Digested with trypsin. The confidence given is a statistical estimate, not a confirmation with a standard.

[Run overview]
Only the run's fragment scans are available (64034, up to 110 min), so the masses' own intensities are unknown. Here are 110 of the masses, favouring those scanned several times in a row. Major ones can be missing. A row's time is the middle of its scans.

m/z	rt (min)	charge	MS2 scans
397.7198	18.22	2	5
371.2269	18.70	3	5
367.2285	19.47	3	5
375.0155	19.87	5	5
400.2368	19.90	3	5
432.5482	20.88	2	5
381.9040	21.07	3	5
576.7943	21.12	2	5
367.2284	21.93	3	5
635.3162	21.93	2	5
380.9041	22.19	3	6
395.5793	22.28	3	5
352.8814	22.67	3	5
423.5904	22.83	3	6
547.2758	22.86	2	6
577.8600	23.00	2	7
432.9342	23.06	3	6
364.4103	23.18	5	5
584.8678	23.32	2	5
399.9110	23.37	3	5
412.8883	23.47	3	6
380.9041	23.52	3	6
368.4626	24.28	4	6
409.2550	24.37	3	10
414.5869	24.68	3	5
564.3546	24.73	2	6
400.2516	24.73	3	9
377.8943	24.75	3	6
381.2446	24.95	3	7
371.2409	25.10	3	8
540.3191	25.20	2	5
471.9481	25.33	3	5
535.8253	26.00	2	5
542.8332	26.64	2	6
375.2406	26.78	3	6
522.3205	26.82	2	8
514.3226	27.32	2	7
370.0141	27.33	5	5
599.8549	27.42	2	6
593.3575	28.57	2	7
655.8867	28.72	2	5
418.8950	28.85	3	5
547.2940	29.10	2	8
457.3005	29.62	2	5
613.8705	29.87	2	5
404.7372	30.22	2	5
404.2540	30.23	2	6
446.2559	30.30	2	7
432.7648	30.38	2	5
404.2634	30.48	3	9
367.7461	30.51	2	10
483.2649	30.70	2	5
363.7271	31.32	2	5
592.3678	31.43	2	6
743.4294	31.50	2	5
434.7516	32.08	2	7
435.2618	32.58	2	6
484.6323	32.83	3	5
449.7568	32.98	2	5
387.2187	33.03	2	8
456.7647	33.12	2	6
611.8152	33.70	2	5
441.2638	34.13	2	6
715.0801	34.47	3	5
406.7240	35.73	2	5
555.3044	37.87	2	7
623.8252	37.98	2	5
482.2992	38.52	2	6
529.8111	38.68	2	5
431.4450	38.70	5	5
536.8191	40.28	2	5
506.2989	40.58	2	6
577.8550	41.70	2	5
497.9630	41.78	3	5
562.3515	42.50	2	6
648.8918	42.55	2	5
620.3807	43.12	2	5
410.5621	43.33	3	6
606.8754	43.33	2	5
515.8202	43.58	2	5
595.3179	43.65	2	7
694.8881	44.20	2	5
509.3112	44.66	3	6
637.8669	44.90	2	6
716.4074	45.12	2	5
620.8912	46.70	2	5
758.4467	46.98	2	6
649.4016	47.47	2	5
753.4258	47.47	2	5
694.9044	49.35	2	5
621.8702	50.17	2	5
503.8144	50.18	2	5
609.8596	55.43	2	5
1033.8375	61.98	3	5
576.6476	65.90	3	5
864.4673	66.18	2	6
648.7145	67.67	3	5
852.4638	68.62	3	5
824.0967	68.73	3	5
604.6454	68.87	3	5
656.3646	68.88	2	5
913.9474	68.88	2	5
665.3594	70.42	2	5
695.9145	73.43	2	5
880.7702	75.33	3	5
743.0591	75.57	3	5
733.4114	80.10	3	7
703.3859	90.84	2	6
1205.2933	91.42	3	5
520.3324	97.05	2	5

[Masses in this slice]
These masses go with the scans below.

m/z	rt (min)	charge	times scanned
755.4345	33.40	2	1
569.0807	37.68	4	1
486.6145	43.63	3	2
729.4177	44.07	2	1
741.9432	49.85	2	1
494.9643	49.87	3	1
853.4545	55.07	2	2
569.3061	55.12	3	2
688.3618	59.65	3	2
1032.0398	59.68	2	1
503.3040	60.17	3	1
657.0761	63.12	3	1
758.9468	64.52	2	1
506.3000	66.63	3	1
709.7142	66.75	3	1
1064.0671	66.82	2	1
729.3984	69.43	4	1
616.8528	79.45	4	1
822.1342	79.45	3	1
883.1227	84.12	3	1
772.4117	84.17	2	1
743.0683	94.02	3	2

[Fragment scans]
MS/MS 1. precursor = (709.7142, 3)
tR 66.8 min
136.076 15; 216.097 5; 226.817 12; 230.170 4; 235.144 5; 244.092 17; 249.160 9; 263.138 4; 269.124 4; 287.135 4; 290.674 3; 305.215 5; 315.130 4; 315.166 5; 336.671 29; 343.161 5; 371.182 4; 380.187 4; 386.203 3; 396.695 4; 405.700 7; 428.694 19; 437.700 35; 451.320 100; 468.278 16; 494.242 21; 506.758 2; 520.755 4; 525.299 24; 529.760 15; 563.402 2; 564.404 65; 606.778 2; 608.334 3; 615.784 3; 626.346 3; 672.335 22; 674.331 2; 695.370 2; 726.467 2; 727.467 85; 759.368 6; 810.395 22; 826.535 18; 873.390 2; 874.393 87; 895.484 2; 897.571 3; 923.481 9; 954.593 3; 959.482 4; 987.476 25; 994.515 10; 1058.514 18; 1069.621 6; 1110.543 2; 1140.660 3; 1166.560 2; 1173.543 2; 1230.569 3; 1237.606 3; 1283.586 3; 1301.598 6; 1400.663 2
Top candidate: [TMTpro]-YGM[Oxidation]SDLAN[Deamidated]GAVYIK[TMTpro], almost certain, 99%
Peak labels:
- 451.320: y1
- 874.393: b5
- 727.467: y3
- 564.404: y2
- 987.476: b6
- 525.299: b2
- 810.395: b5-CH4SO
- 672.335: b3
- 1058.514: b7
- 826.535: y4
- 244.092: internal AN[Deamidated]G
- 468.278: b1
- 136.076: immonium Y
- 994.515: b7-CH4SO
- 923.481: b6-CH4SO
- 1301.598: b10
- 1069.621: y7
- 759.368: b4
- 305.215: cleaved tag
- 343.161: internal N[Deamidated]GAV
- 235.144: internal VY-CO
- 315.130: internal AN[Deamidated]GA
- 959.482: a6
- 263.138: internal VY
- 1237.606: b10-CH4SO
- 608.334: b3-CH4SO
- 897.571: y5
- 1230.569: b9
- 954.593: y6
- 1283.586: b10-H2O
- 1140.660: y8
- 1166.560: b9-CH4SO
- 695.370: b4-CH4SO
- 1173.543: b8
- 1400.663: b11

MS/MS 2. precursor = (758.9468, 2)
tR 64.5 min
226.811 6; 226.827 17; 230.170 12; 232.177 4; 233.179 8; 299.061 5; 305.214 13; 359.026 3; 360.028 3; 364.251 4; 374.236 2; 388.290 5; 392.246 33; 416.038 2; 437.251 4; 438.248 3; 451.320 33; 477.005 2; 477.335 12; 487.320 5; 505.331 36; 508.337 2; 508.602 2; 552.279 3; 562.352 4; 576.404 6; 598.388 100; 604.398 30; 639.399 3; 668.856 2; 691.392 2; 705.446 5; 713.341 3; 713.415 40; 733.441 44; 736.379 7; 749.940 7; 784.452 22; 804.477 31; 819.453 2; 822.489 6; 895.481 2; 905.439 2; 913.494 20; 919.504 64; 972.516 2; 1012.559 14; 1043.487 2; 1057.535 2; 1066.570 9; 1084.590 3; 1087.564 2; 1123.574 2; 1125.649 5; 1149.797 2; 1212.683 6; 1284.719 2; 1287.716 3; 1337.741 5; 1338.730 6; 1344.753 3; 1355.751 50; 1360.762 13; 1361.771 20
Top candidate: [TMTpro]-SIVEAN[Deamidated]FK[TMTpro], almost certain, 99%
Peak labels:
- 598.388: y2
- 919.504: b6
- 733.441: b4
- 713.415: y3
- 505.331: b2
- 451.320: y1
- 392.246: b1
- 804.477: b5
- 604.398: b3
- 784.452: y4
- 913.494: y5
- 1012.559: y6
- 305.214: cleaved tag
- 477.335: a2
- 1066.570: b7
- 749.940: prec-H2O²⁺
- 576.404: a3
- 1125.649: y7
- 487.320: b2-H2O
- 705.446: a4
- 364.251: a1
- 895.481: y5-H2O

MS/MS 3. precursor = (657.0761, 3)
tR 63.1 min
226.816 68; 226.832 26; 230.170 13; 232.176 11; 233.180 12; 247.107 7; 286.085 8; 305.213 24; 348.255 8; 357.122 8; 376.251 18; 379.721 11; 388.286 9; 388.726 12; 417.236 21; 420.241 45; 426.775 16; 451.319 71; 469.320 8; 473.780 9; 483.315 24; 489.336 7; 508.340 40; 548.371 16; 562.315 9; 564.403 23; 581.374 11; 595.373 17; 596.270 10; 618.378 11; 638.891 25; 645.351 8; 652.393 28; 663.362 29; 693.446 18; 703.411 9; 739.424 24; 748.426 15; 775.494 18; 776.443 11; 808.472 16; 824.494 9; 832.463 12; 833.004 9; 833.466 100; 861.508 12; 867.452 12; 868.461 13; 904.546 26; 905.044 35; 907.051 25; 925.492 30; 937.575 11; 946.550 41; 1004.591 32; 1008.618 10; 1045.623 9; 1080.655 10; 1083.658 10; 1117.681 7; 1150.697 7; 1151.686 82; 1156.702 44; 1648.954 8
Top candidate: [TMTpro]-N[Deamidated]K[TMTpro]IPVDEIK[TMTpro], almost certain, 99%
Peak labels:
- 451.319: y1
- 420.241: b1
- 1004.591: y6
- 638.891: b6²⁺
- 305.213: cleaved tag
- 483.315: b3²⁺
- 564.403: y2
- 775.494: y8²⁺
- 693.446: y3
- 426.775: b2²⁺
- 808.472: y4
- 581.374: b5²⁺
- 703.411: b7²⁺
- 1117.681: y7

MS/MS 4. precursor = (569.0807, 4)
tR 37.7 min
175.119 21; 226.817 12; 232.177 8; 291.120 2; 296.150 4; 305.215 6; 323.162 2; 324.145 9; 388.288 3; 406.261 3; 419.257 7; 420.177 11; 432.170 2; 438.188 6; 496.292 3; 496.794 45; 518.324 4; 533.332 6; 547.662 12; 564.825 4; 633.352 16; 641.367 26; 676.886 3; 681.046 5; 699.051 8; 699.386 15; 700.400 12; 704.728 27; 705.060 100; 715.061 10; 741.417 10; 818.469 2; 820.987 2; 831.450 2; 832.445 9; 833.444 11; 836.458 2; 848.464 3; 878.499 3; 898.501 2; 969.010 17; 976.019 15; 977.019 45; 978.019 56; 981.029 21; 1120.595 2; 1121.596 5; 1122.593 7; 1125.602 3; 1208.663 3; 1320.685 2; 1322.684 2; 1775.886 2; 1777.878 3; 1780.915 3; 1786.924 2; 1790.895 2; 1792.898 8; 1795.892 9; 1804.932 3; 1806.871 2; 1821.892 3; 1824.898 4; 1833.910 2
Top candidate: [TMTpro]-NVDK[TMTpro]TDAAQK[TMTpro]DR, almost certain, 99%
Peak labels:
- 496.794: y6²⁺
- 641.367: b6²⁺
- 175.119: y1
- 633.352: b3
- 547.662: y9³⁺
- 700.400: b11³⁺
- 419.257: b1
- 533.332: b4²⁺
- 305.215: cleaved tag
- 518.324: b2
- 564.825: prec-NH3⁴⁺
- 878.499: y10²⁺
- 676.886: b7²⁺
- 1208.663: y8
- 820.987: y9²⁺

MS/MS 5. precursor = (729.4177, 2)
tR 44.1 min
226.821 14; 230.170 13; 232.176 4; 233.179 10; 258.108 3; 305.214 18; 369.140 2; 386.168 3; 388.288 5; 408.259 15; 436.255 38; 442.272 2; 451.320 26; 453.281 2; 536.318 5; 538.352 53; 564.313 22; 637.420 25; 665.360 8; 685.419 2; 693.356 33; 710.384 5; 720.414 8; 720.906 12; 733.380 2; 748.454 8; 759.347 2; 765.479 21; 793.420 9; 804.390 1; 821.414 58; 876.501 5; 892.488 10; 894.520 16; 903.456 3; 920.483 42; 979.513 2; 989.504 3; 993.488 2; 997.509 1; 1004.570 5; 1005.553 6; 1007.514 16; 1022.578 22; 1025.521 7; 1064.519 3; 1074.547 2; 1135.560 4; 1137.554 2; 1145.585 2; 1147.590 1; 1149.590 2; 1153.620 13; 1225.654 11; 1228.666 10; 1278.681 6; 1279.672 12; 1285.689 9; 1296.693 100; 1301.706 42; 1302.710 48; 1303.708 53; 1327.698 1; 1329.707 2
Top candidate: [TMTpro]-MQEQVSK[TMTpro], almost certain, 99%
Peak labels:
- 821.414: b4
- 538.352: y2
- 920.483: b5
- 436.255: b1
- 693.356: b3
- 451.320: y1
- 637.420: y3
- 564.313: b2
- 1022.578: y6
- 765.479: y4
- 305.214: cleaved tag
- 894.520: y5
- 1007.514: b6
- 408.259: a1
- 720.906: prec-NH3²⁺
- 892.488: a5
- 793.420: a4
- 665.360: a3
- 748.454: y4-NH3
- 720.414: prec-H2O²⁺
- 1005.553: y6-NH3
- 536.318: a2
- 1004.570: y6-H2O
- 903.456: b5-NH3
- 989.504: b6-H2O
- 386.168: internal QEQ
- 258.108: internal QE
- 979.513: a6
- 804.390: b4-NH3

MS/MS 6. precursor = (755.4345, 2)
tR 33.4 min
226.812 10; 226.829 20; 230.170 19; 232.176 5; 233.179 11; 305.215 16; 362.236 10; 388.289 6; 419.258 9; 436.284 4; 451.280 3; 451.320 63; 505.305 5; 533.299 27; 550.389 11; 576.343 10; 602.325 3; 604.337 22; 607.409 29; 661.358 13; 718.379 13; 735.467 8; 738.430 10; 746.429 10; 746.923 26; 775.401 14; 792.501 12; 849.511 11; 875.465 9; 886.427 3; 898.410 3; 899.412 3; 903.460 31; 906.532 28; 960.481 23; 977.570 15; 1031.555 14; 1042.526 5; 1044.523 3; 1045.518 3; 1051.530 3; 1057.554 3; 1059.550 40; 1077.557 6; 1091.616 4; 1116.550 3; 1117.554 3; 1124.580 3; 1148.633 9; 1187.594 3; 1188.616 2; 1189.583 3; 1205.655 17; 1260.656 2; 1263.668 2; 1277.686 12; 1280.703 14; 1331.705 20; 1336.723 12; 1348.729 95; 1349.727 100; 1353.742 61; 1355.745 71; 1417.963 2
Top candidate: [TMTpro]-GGNAGGGQGVK[TMTpro], almost certain, 99%
Peak labels:
- 451.320: y1
- 1059.550: b10
- 903.460: b8
- 607.409: y3
- 906.532: y7
- 533.299: b3
- 746.923: prec-NH3²⁺
- 960.481: b9
- 604.337: b4
- 305.215: cleaved tag
- 977.570: y8
- 775.401: b7
- 1031.555: a10
- 661.358: b5
- 718.379: b6
- 550.389: y2
- 849.511: y6
- 362.236: b1
- 746.429: prec-H2O²⁺
- 576.343: a4
- 1148.633: y10
- 875.465: a8
- 419.258: b2
- 735.467: y4
- 505.305: a3
- 1042.526: b10-NH3
- 1091.616: y9
- 886.427: b8-NH3

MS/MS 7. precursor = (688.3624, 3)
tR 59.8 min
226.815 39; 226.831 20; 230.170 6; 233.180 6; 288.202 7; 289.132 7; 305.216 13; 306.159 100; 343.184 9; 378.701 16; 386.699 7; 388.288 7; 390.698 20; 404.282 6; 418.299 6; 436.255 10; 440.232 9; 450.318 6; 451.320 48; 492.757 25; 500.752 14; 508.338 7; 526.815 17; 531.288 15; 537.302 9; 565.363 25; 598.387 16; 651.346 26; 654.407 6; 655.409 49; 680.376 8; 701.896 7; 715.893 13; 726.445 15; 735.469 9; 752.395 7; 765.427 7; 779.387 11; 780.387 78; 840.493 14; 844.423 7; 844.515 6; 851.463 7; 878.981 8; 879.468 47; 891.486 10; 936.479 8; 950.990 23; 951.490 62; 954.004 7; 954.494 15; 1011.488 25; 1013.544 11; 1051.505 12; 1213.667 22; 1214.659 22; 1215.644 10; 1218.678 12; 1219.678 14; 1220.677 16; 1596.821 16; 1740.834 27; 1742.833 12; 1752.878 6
Top candidate: [TMTpro]-MTNEVGDTANAGFK[TMTpro], almost certain, 99%
Peak labels:
- 780.387: b4
- 655.409: y3
- 451.320: y1
- 651.346: b3
- 598.387: y2
- 726.445: y4
- 840.493: y5
- 305.216: cleaved tag
- 1051.505: b7
- 436.255: b1
- 537.302: b2
- 936.479: b6
- 752.395: a4

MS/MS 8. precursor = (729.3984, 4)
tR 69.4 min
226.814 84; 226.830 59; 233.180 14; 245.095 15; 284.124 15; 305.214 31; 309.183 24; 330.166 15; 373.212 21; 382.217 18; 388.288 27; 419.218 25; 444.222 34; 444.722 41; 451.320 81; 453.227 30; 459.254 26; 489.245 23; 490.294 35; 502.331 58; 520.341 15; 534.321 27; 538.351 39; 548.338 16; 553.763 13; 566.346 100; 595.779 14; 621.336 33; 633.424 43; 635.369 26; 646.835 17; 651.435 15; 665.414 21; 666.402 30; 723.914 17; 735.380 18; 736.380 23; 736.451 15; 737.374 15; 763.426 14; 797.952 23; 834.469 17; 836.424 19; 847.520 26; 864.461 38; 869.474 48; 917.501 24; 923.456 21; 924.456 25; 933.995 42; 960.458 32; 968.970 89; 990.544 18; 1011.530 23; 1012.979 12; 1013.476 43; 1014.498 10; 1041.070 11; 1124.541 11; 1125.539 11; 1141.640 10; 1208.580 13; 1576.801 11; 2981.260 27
Top candidate: [TMTpro]-TGATQATIEGSFDISARPDIQK[TMTpro], almost certain, 99%
Peak labels:
- 566.346: y7²⁺
- 451.320: y1
- 869.474: y13²⁺
- 933.995: y14²⁺
- 305.214: cleaved tag
- 666.402: y9²⁺
- 534.321: b3
- 635.369: b4
- 917.501: b7-H2O
- 990.544: y15²⁺
- 834.469: b6
- 723.914: y10²⁺
- 763.426: b5
- 1041.070: y16²⁺

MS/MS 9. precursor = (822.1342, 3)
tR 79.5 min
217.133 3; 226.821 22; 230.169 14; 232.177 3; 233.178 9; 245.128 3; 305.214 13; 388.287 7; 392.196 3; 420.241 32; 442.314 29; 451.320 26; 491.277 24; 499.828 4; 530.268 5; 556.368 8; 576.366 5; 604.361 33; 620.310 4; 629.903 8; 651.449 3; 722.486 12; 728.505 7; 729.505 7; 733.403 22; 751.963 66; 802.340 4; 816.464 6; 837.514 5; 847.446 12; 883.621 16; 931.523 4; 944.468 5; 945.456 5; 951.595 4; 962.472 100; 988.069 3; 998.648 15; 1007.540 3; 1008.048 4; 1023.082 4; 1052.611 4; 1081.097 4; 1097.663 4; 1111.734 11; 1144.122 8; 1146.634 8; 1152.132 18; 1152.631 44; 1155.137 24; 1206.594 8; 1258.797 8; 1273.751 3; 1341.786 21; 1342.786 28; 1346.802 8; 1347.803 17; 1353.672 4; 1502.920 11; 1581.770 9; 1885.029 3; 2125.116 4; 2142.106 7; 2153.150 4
Top candidate: [TMTpro]-DALENDPFFLDK[TMTpro]K[TMTpro], almost certain, 99%
Peak labels:
- 962.472: b6
- 751.963: y7²⁺
- 604.361: b3
- 420.241: b1
- 442.314: y2²⁺
- 451.320: y1
- 491.277: b2
- 733.403: b4
- 883.621: y2
- 998.648: y3
- 305.214: cleaved tag
- 847.446: b5
- 1111.734: y4
- 1502.920: y7
- 1581.770: b11
- 556.368: y4²⁺
- 1258.797: y5
- 1206.594: b8
- 629.903: y5²⁺
- 816.464: prec-NH3³⁺
- 576.366: a3
- 944.468: b6-H2O
- 1008.048: b12²⁺ isotope
- 499.828: y3²⁺
- 1052.611: internal PFFLDK[TMTpro]
- 1353.672: b9
- 620.310: internal PFFLD
- 1023.082: y12²⁺
- 217.133: internal PF-CO
- 245.128: internal PF
- 392.196: internal PFF
- 1007.540: b12²⁺

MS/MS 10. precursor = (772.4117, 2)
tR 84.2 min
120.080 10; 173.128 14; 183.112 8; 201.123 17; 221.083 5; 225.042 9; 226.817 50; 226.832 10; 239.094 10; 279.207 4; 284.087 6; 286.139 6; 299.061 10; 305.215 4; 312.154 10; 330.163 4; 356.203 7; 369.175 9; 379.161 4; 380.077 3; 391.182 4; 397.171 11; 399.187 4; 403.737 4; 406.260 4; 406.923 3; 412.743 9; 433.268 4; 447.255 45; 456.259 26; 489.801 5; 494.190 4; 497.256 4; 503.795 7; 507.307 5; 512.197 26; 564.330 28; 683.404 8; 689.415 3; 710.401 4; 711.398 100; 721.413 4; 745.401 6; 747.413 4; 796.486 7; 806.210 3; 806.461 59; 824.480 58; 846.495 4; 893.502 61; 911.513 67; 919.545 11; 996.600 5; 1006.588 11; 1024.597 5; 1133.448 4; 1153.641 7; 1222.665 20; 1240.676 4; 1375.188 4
Top candidate: [TMTpro]-TTGFISIESLGD, almost certain, 99%
Peak labels:
- 711.398: b4
- 911.513: b6
- 893.502: b6-H2O
- 824.480: b5
- 564.330: b3
- 1222.665: b9-H2O
- 201.123: internal IS
- 173.128: internal IS-CO
- 1006.588: b7-H2O
- 312.154: internal SIE-H2O
- 120.080: immonium F
- 683.404: a4
- 183.112: internal IS-H2O
- 1153.641: b8
- 796.486: a5
- 286.139: y3-H2O
- 996.600: a7
- 1024.597: b7
- 507.307: b2
- 330.163: internal SIE
- 1240.676: b9
- 391.182: y4
- 305.215: cleaved tag
- 406.260: b1

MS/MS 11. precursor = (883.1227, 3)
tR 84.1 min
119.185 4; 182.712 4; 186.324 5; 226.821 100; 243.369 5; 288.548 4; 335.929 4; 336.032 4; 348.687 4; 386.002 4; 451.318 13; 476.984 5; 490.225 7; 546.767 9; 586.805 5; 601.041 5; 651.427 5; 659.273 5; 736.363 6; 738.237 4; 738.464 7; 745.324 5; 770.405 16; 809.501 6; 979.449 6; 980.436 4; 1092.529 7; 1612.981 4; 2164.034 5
Top candidate: [TMTpro]-DGAGMENLM[Oxidation]AQVSDVASSLK[TMTpro], highly likely, 90%
Peak labels:
- 451.318: y1
- 738.464: y4
- 1092.529: b8
- 979.449: b7
- 736.363: b5
- 809.501: y5
- 651.427: y3

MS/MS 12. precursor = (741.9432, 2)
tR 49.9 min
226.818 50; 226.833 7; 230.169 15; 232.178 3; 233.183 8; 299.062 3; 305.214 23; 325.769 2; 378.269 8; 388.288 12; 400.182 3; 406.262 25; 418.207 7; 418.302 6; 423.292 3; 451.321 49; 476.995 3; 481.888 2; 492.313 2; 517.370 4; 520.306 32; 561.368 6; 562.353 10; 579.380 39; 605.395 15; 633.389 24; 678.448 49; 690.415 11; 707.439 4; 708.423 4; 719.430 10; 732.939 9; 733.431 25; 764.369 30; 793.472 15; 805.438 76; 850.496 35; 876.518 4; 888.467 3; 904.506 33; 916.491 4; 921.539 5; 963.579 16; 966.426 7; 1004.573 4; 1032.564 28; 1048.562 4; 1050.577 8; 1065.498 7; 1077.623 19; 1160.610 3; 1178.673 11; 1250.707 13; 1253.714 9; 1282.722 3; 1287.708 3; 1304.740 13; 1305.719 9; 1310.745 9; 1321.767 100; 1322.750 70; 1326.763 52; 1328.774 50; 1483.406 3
Top candidate: [TMTpro]-TNLGDVQK[TMTpro], almost certain, 99%
Peak labels:
- 805.438: b5
- 451.321: y1
- 678.448: y3
- 579.380: y2
- 850.496: y5
- 904.506: b6
- 520.306: b2
- 1032.564: b7
- 406.262: b1
- 733.431: prec-NH3²⁺
- 633.389: b3
- 305.214: cleaved tag
- 1077.623: y7
- 963.579: y6
- 605.395: a3
- 793.472: y4
- 690.415: b4
- 562.353: y2-NH3
- 732.939: prec-H2O²⁺
- 378.269: a1
- 561.368: y2-H2O
- 1004.573: a7
- 400.182: internal NLGD
- 492.313: a2

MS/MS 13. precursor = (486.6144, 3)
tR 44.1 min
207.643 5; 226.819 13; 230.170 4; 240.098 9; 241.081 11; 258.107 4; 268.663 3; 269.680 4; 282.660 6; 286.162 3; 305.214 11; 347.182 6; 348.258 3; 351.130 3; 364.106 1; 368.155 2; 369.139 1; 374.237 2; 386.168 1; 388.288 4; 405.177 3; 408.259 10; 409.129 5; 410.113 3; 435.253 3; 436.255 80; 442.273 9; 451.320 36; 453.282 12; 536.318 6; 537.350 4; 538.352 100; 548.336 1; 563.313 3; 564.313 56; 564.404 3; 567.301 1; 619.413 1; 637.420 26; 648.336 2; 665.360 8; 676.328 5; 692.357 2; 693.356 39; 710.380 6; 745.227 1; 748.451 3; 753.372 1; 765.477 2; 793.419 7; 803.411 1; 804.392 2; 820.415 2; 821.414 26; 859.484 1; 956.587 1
The same neutral mass as scan 5, in a different charge state and at about the same time. The peaks in common include scan 5's b1, b2, b3, b4, y1, y2, y3 and y4.
Top candidate: [TMTpro]-MQEQVSK[TMTpro], almost certain, 99%
Peak labels:
- 538.352: y2
- 436.255: b1
- 564.313: b2
- 693.356: b3
- 451.320: y1
- 821.414: b4
- 637.420: y3
- 305.214: cleaved tag
- 408.259: a1
- 240.098: internal QE-H2O
- 665.360: a3
- 793.419: a4
- 536.318: a2
- 676.328: b3-NH3
- 258.107: internal QE
- 269.680: y2²⁺
- 748.451: y4-NH3
- 804.392: b4-NH3
- 765.477: y4
- 374.237: y4-H2O²⁺
- 368.155: internal QEQ-H2O
- 619.413: y3-H2O
- 386.168: internal QEQ
- 803.411: b4-H2O

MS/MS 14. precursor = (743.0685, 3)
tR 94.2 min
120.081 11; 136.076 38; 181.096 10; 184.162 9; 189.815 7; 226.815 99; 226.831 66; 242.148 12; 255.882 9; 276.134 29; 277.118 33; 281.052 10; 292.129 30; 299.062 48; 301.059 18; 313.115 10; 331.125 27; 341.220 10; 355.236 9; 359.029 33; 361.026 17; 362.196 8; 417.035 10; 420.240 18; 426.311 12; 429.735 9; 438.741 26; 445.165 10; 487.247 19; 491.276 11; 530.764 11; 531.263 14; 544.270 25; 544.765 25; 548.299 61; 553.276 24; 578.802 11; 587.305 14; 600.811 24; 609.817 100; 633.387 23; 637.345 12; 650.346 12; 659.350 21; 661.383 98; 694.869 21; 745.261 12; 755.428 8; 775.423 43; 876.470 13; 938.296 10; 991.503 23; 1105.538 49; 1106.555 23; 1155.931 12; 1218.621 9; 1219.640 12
Top candidate: [TMTpro]-DAGINTDNIVALGLVYQF, almost certain, 99%
Peak labels:
- 661.383: b4
- 548.299: b3
- 1105.538: b8
- 775.423: b5
- 136.076: immonium Y
- 277.118: y2-NH3
- 276.134: y2-H2O
- 331.125: internal NTD
- 991.503: b7
- 633.387: a4
- 420.240: b1
- 876.470: b6
- 242.148: internal AGI
- 120.081: immonium F
- 491.276: b2
- 313.115: internal NTD-H2O
- 445.165: internal NTDN
- 341.220: internal VALG
- 1218.621: b9

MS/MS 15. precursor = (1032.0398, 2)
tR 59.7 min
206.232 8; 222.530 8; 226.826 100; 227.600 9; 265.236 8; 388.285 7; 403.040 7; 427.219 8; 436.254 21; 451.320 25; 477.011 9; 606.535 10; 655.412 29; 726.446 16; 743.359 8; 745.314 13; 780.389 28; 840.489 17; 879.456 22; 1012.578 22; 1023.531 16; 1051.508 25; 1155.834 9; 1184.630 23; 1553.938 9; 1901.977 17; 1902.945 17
The same neutral mass as scan 7, at another charge and at about the same time. Recurring here: scan 7's b1, b4, b7, y1, y3, y4 and y5.
Top candidate: [TMTpro]-MTNEVGDTANAGFK[TMTpro], almost certain, 99%
Peak labels:
- 655.412: y3
- 780.389: b4
- 1051.508: b7
- 451.320: y1
- 1184.630: y9
- 879.456: b5
- 1012.578: y7
- 436.254: b1
- 840.489: y5
- 1023.531: prec-NH3²⁺
- 726.446: y4

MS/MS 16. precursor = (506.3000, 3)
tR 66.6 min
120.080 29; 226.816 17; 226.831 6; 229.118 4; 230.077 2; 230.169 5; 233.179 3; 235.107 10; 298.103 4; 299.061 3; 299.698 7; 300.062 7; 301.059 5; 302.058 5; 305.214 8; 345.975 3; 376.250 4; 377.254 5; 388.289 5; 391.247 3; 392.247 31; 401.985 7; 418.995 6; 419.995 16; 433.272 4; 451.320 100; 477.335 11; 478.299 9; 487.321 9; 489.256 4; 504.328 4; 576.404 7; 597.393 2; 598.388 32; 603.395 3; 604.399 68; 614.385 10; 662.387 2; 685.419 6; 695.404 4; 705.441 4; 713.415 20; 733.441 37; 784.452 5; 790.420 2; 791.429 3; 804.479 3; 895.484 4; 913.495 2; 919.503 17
The same neutral mass as scan 2, at another charge, but 2 min later. Recurring here: scan 2's b4, b5, b6, y1, y2, y3, y4 and y5.
Top candidate: [TMTpro]-SIVEAN[Deamidated]FK[TMTpro], almost certain, 99%
Peak labels:
- 451.320: y1
- 604.399: b3
- 733.441: b4
- 598.388: y2
- 392.247: b1
- 120.080: immonium F
- 713.415: y3
- 919.503: b6
- 477.335: a2
- 487.321: b2-H2O
- 305.214: cleaved tag
- 576.404: a3
- 299.698: y2²⁺
- 784.452: y4
- 695.404: y3-H2O
- 229.118: internal VE
- 895.484: y5-H2O
- 804.479: b5
- 913.495: y5

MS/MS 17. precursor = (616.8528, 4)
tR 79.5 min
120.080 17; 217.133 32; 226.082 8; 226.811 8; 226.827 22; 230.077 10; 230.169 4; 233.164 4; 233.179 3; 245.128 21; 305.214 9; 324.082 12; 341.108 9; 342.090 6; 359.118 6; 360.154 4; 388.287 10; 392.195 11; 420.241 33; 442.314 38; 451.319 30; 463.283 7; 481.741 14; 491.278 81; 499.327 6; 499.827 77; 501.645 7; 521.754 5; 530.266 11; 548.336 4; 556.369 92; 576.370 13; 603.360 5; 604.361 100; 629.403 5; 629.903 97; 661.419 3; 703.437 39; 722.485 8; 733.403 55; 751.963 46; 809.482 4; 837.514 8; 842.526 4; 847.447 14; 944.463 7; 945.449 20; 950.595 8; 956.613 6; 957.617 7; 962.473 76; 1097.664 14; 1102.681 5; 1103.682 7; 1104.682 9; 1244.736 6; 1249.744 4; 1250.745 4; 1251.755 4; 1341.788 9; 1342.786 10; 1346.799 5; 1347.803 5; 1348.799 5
Same neutral mass as scan 9, in a different charge state and at about the same time. The peaks in common include scan 9's b5, b6, y1, y2²⁺, y3²⁺, y4²⁺, y5²⁺ and y7²⁺.
Top candidate: [TMTpro]-DALENDPFFLDK[TMTpro]K[TMTpro], almost certain, 99%
Peak labels:
- 604.361: b3
- 629.903: y5²⁺
- 556.369: y4²⁺
- 491.278: b2
- 499.827: y3²⁺
- 962.473: b6
- 733.403: b4
- 751.963: y7²⁺
- 703.437: y6²⁺
- 442.314: y2²⁺
- 420.241: b1
- 217.133: internal PF-CO
- 451.319: y1
- 245.128: internal PF
- 945.449: b6-NH3
- 120.080: immonium F
- 847.447: b5
- 576.370: a3
- 392.195: internal PFF
- 230.077: internal ND
- 305.214: cleaved tag
- 341.108: internal END-H2O
- 501.645: y7³⁺
- 944.463: b6-H2O
- 463.283: a2
- 359.118: internal END
- 809.482: y8²⁺
- 548.336: internal DK[TMTpro]
- 360.154: internal DPF
- 661.419: internal LDK[TMTpro]

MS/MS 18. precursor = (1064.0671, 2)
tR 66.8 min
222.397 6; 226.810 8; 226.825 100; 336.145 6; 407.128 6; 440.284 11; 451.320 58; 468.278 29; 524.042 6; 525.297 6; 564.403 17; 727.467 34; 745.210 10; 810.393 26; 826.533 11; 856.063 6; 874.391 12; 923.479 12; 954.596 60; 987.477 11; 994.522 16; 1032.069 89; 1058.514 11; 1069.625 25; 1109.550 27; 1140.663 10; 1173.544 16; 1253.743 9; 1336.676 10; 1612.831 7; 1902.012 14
Same neutral mass as scan 1, in a different charge state and at about the same time. The peaks in common include that scan's b8, y1, y2, y3, y4, y6, y7 and y8.
Top candidate: [TMTpro]-YGM[Oxidation]SDLAN[Deamidated]GAVYIK[TMTpro], almost certain, 99%
Peak labels:
- 1032.069: prec-CH4SO²⁺
- 954.596: y6
- 451.320: y1
- 727.467: y3
- 468.278: b1
- 1109.550: b8-CH4SO
- 810.393: b5-CH4SO
- 1069.625: y7
- 564.403: y2
- 994.522: b7-CH4SO
- 1173.544: b8
- 923.479: b6-CH4SO
- 874.391: b5
- 440.284: a1
- 1058.514: b7
- 987.477: b6
- 826.533: y4
- 1140.663: y8
- 1336.676: b11-CH4SO
- 1253.743: y9
- 525.297: b2

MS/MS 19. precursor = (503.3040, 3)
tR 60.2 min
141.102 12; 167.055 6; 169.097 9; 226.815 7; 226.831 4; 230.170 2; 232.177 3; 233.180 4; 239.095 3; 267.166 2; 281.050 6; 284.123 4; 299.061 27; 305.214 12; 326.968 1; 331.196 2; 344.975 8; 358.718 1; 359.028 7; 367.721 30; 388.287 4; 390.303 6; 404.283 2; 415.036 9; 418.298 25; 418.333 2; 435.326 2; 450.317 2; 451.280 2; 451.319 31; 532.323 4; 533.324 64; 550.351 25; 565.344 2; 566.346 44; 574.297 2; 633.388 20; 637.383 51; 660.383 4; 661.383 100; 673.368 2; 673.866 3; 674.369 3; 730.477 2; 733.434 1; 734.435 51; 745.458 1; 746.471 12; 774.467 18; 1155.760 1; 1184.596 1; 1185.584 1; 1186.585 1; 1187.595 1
Top candidate: [TMTpro]-LDQLPADK[TMTpro], almost certain, 99%
Peak labels:
- 661.383: b3
- 533.324: b2
- 637.383: y3
- 734.435: y4
- 566.346: y2
- 451.319: y1
- 367.721: y4²⁺
- 418.298: b1
- 633.388: a3
- 774.467: b4
- 141.102: internal PA-CO
- 305.214: cleaved tag
- 746.471: a4
- 169.097: internal PA
- 390.303: a1
- 284.123: internal PAD
- 358.718: y4-H2O²⁺

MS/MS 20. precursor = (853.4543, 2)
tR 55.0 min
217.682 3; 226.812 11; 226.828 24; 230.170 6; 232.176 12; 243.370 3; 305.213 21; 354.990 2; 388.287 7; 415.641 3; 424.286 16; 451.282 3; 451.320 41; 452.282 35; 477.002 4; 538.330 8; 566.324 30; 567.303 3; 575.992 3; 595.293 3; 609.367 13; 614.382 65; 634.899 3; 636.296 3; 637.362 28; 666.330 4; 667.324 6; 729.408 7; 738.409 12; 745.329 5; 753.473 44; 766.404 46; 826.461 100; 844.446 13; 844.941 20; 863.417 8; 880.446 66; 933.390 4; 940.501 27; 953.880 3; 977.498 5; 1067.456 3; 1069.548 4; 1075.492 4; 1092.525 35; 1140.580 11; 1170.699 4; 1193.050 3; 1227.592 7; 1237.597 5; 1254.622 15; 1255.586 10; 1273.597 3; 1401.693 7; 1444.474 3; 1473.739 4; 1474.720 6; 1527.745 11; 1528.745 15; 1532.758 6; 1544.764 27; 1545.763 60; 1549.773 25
Top candidate: [TMTpro]-FNAENPDYK[TMTpro], almost certain, 99%
Peak labels:
- 826.461: y4
- 880.446: b5
- 614.382: y2
- 766.404: b4
- 451.320: y1
- 452.282: b1
- 1092.525: b7
- 566.324: b2
- 637.362: b3
- 940.501: y5
- 305.213: cleaved tag
- 844.941: prec-NH3²⁺
- 424.286: a1
- 1254.622: y8
- 609.367: a3
- 844.446: prec-H2O²⁺
- 738.409: a4
- 1140.580: y7
- 1255.586: b8
- 538.330: a2
- 863.417: b5-NH3
- 729.408: y3
- 1227.592: a8
- 977.498: b6
- 1069.548: y6
- 1075.492: b7-NH3

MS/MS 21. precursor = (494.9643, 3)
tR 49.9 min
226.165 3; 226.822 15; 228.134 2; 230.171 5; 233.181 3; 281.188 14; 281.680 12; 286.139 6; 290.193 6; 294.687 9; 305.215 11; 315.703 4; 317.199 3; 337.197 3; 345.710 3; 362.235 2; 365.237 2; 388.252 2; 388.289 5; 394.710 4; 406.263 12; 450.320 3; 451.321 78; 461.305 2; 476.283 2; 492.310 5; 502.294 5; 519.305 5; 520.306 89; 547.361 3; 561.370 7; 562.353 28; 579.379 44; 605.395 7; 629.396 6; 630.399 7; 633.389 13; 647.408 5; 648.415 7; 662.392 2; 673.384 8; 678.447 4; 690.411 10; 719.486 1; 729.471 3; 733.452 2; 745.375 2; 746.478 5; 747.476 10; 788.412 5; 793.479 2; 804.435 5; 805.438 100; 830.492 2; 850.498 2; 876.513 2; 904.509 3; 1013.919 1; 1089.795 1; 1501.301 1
The same neutral mass as scan 12, at another charge and at about the same time. Recurring here: that scan's b4, b5, b6, y1, y2, y3, y4 and y5.
Top candidate: [TMTpro]-TNLGDVQK[TMTpro], almost certain, 99%
Peak labels:
- 805.438: b5
- 520.306: b2
- 451.321: y1
- 579.379: y2
- 562.353: y2-NH3
- 633.389: b3
- 281.680: y2-NH3²⁺
- 406.263: b1
- 305.215: cleaved tag
- 690.411: b4
- 673.384: b4-NH3
- 605.395: a3
- 561.370: y2-H2O
- 290.193: y2²⁺
- 286.139: internal LGD
- 492.310: a2
- 788.412: b5-NH3
- 502.294: b2-H2O
- 678.447: y3
- 904.509: b6
- 226.165: y1²⁺
- 228.134: internal NL
- 876.513: a6
- 793.479: y4
- 850.498: y5

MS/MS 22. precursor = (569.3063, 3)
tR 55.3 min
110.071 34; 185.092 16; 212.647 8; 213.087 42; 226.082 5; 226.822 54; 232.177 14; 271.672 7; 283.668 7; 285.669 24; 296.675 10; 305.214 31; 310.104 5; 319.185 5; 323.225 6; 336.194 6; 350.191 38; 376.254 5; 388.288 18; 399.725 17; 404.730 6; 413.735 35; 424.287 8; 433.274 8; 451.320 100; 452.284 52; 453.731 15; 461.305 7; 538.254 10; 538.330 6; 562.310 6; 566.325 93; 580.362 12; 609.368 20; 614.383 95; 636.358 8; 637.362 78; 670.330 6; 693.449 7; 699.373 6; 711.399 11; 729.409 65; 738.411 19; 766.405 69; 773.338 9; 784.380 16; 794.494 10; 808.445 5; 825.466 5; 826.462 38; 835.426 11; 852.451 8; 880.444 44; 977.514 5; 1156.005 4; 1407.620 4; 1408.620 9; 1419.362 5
The same neutral mass as scan 20, in a different charge state and at about the same time. The peaks in common include that scan's b2, b3, b4, b5, y1, y2, y3 and y4.
Top candidate: [TMTpro]-FNAENPDYK[TMTpro], almost certain, 99%
Peak labels:
- 451.320: y1
- 614.383: y2
- 566.325: b2
- 637.362: b3
- 766.405: b4
- 729.409: y3
- 452.284: b1
- 880.444: b5
- 213.087: internal PD
- 826.462: y4
- 413.735: y4²⁺
- 305.214: cleaved tag
- 609.368: a3
- 738.411: a4
- 185.092: internal PD-CO
- 711.399: y3-H2O
- 852.451: a5
- 424.287: a1
- 538.330: a2
- 404.730: y4-H2O²⁺
- 808.445: y4-H2O

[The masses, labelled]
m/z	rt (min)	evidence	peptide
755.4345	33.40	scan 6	[TMTpro]-GGNAGGGQGVK[TMTpro]
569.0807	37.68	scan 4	[TMTpro]-NVDK[TMTpro]TDAAQK[TMTpro]DR
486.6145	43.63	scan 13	[TMTpro]-MQEQVSK[TMTpro]
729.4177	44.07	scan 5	[TMTpro]-MQEQVSK[TMTpro]
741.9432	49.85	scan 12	[TMTpro]-TNLGDVQK[TMTpro]
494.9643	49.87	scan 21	[TMTpro]-TNLGDVQK[TMTpro]
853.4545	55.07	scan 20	[TMTpro]-FNAENPDYK[TMTpro]
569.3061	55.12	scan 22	[TMTpro]-FNAENPDYK[TMTpro]
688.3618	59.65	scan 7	[TMTpro]-MTNEVGDTANAGFK[TMTpro]
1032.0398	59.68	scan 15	[TMTpro]-MTNEVGDTANAGFK[TMTpro]
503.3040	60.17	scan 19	[TMTpro]-LDQLPADK[TMTpro]
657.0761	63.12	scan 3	[TMTpro]-N[Deamidated]K[TMTpro]IPVDEIK[TMTpro]
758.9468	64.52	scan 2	[TMTpro]-SIVEAN[Deamidated]FK[TMTpro]
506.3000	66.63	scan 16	[TMTpro]-SIVEAN[Deamidated]FK[TMTpro]
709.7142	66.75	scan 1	[TMTpro]-YGM[Oxidation]SDLAN[Deamidated]GAVYIK[TMTpro]
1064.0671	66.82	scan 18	[TMTpro]-YGM[Oxidation]SDLAN[Deamidated]GAVYIK[TMTpro]
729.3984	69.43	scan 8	[TMTpro]-TGATQATIEGSFDISARPDIQK[TMTpro]
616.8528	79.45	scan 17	[TMTpro]-DALENDPFFLDK[TMTpro]K[TMTpro]
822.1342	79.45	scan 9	[TMTpro]-DALENDPFFLDK[TMTpro]K[TMTpro]
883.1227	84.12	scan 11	[TMTpro]-DGAGMENLM[Oxidation]AQVSDVASSLK[TMTpro]
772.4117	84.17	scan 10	[TMTpro]-TTGFISIESLGD
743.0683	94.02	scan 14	[TMTpro]-DAGINTDNIVALGLVYQF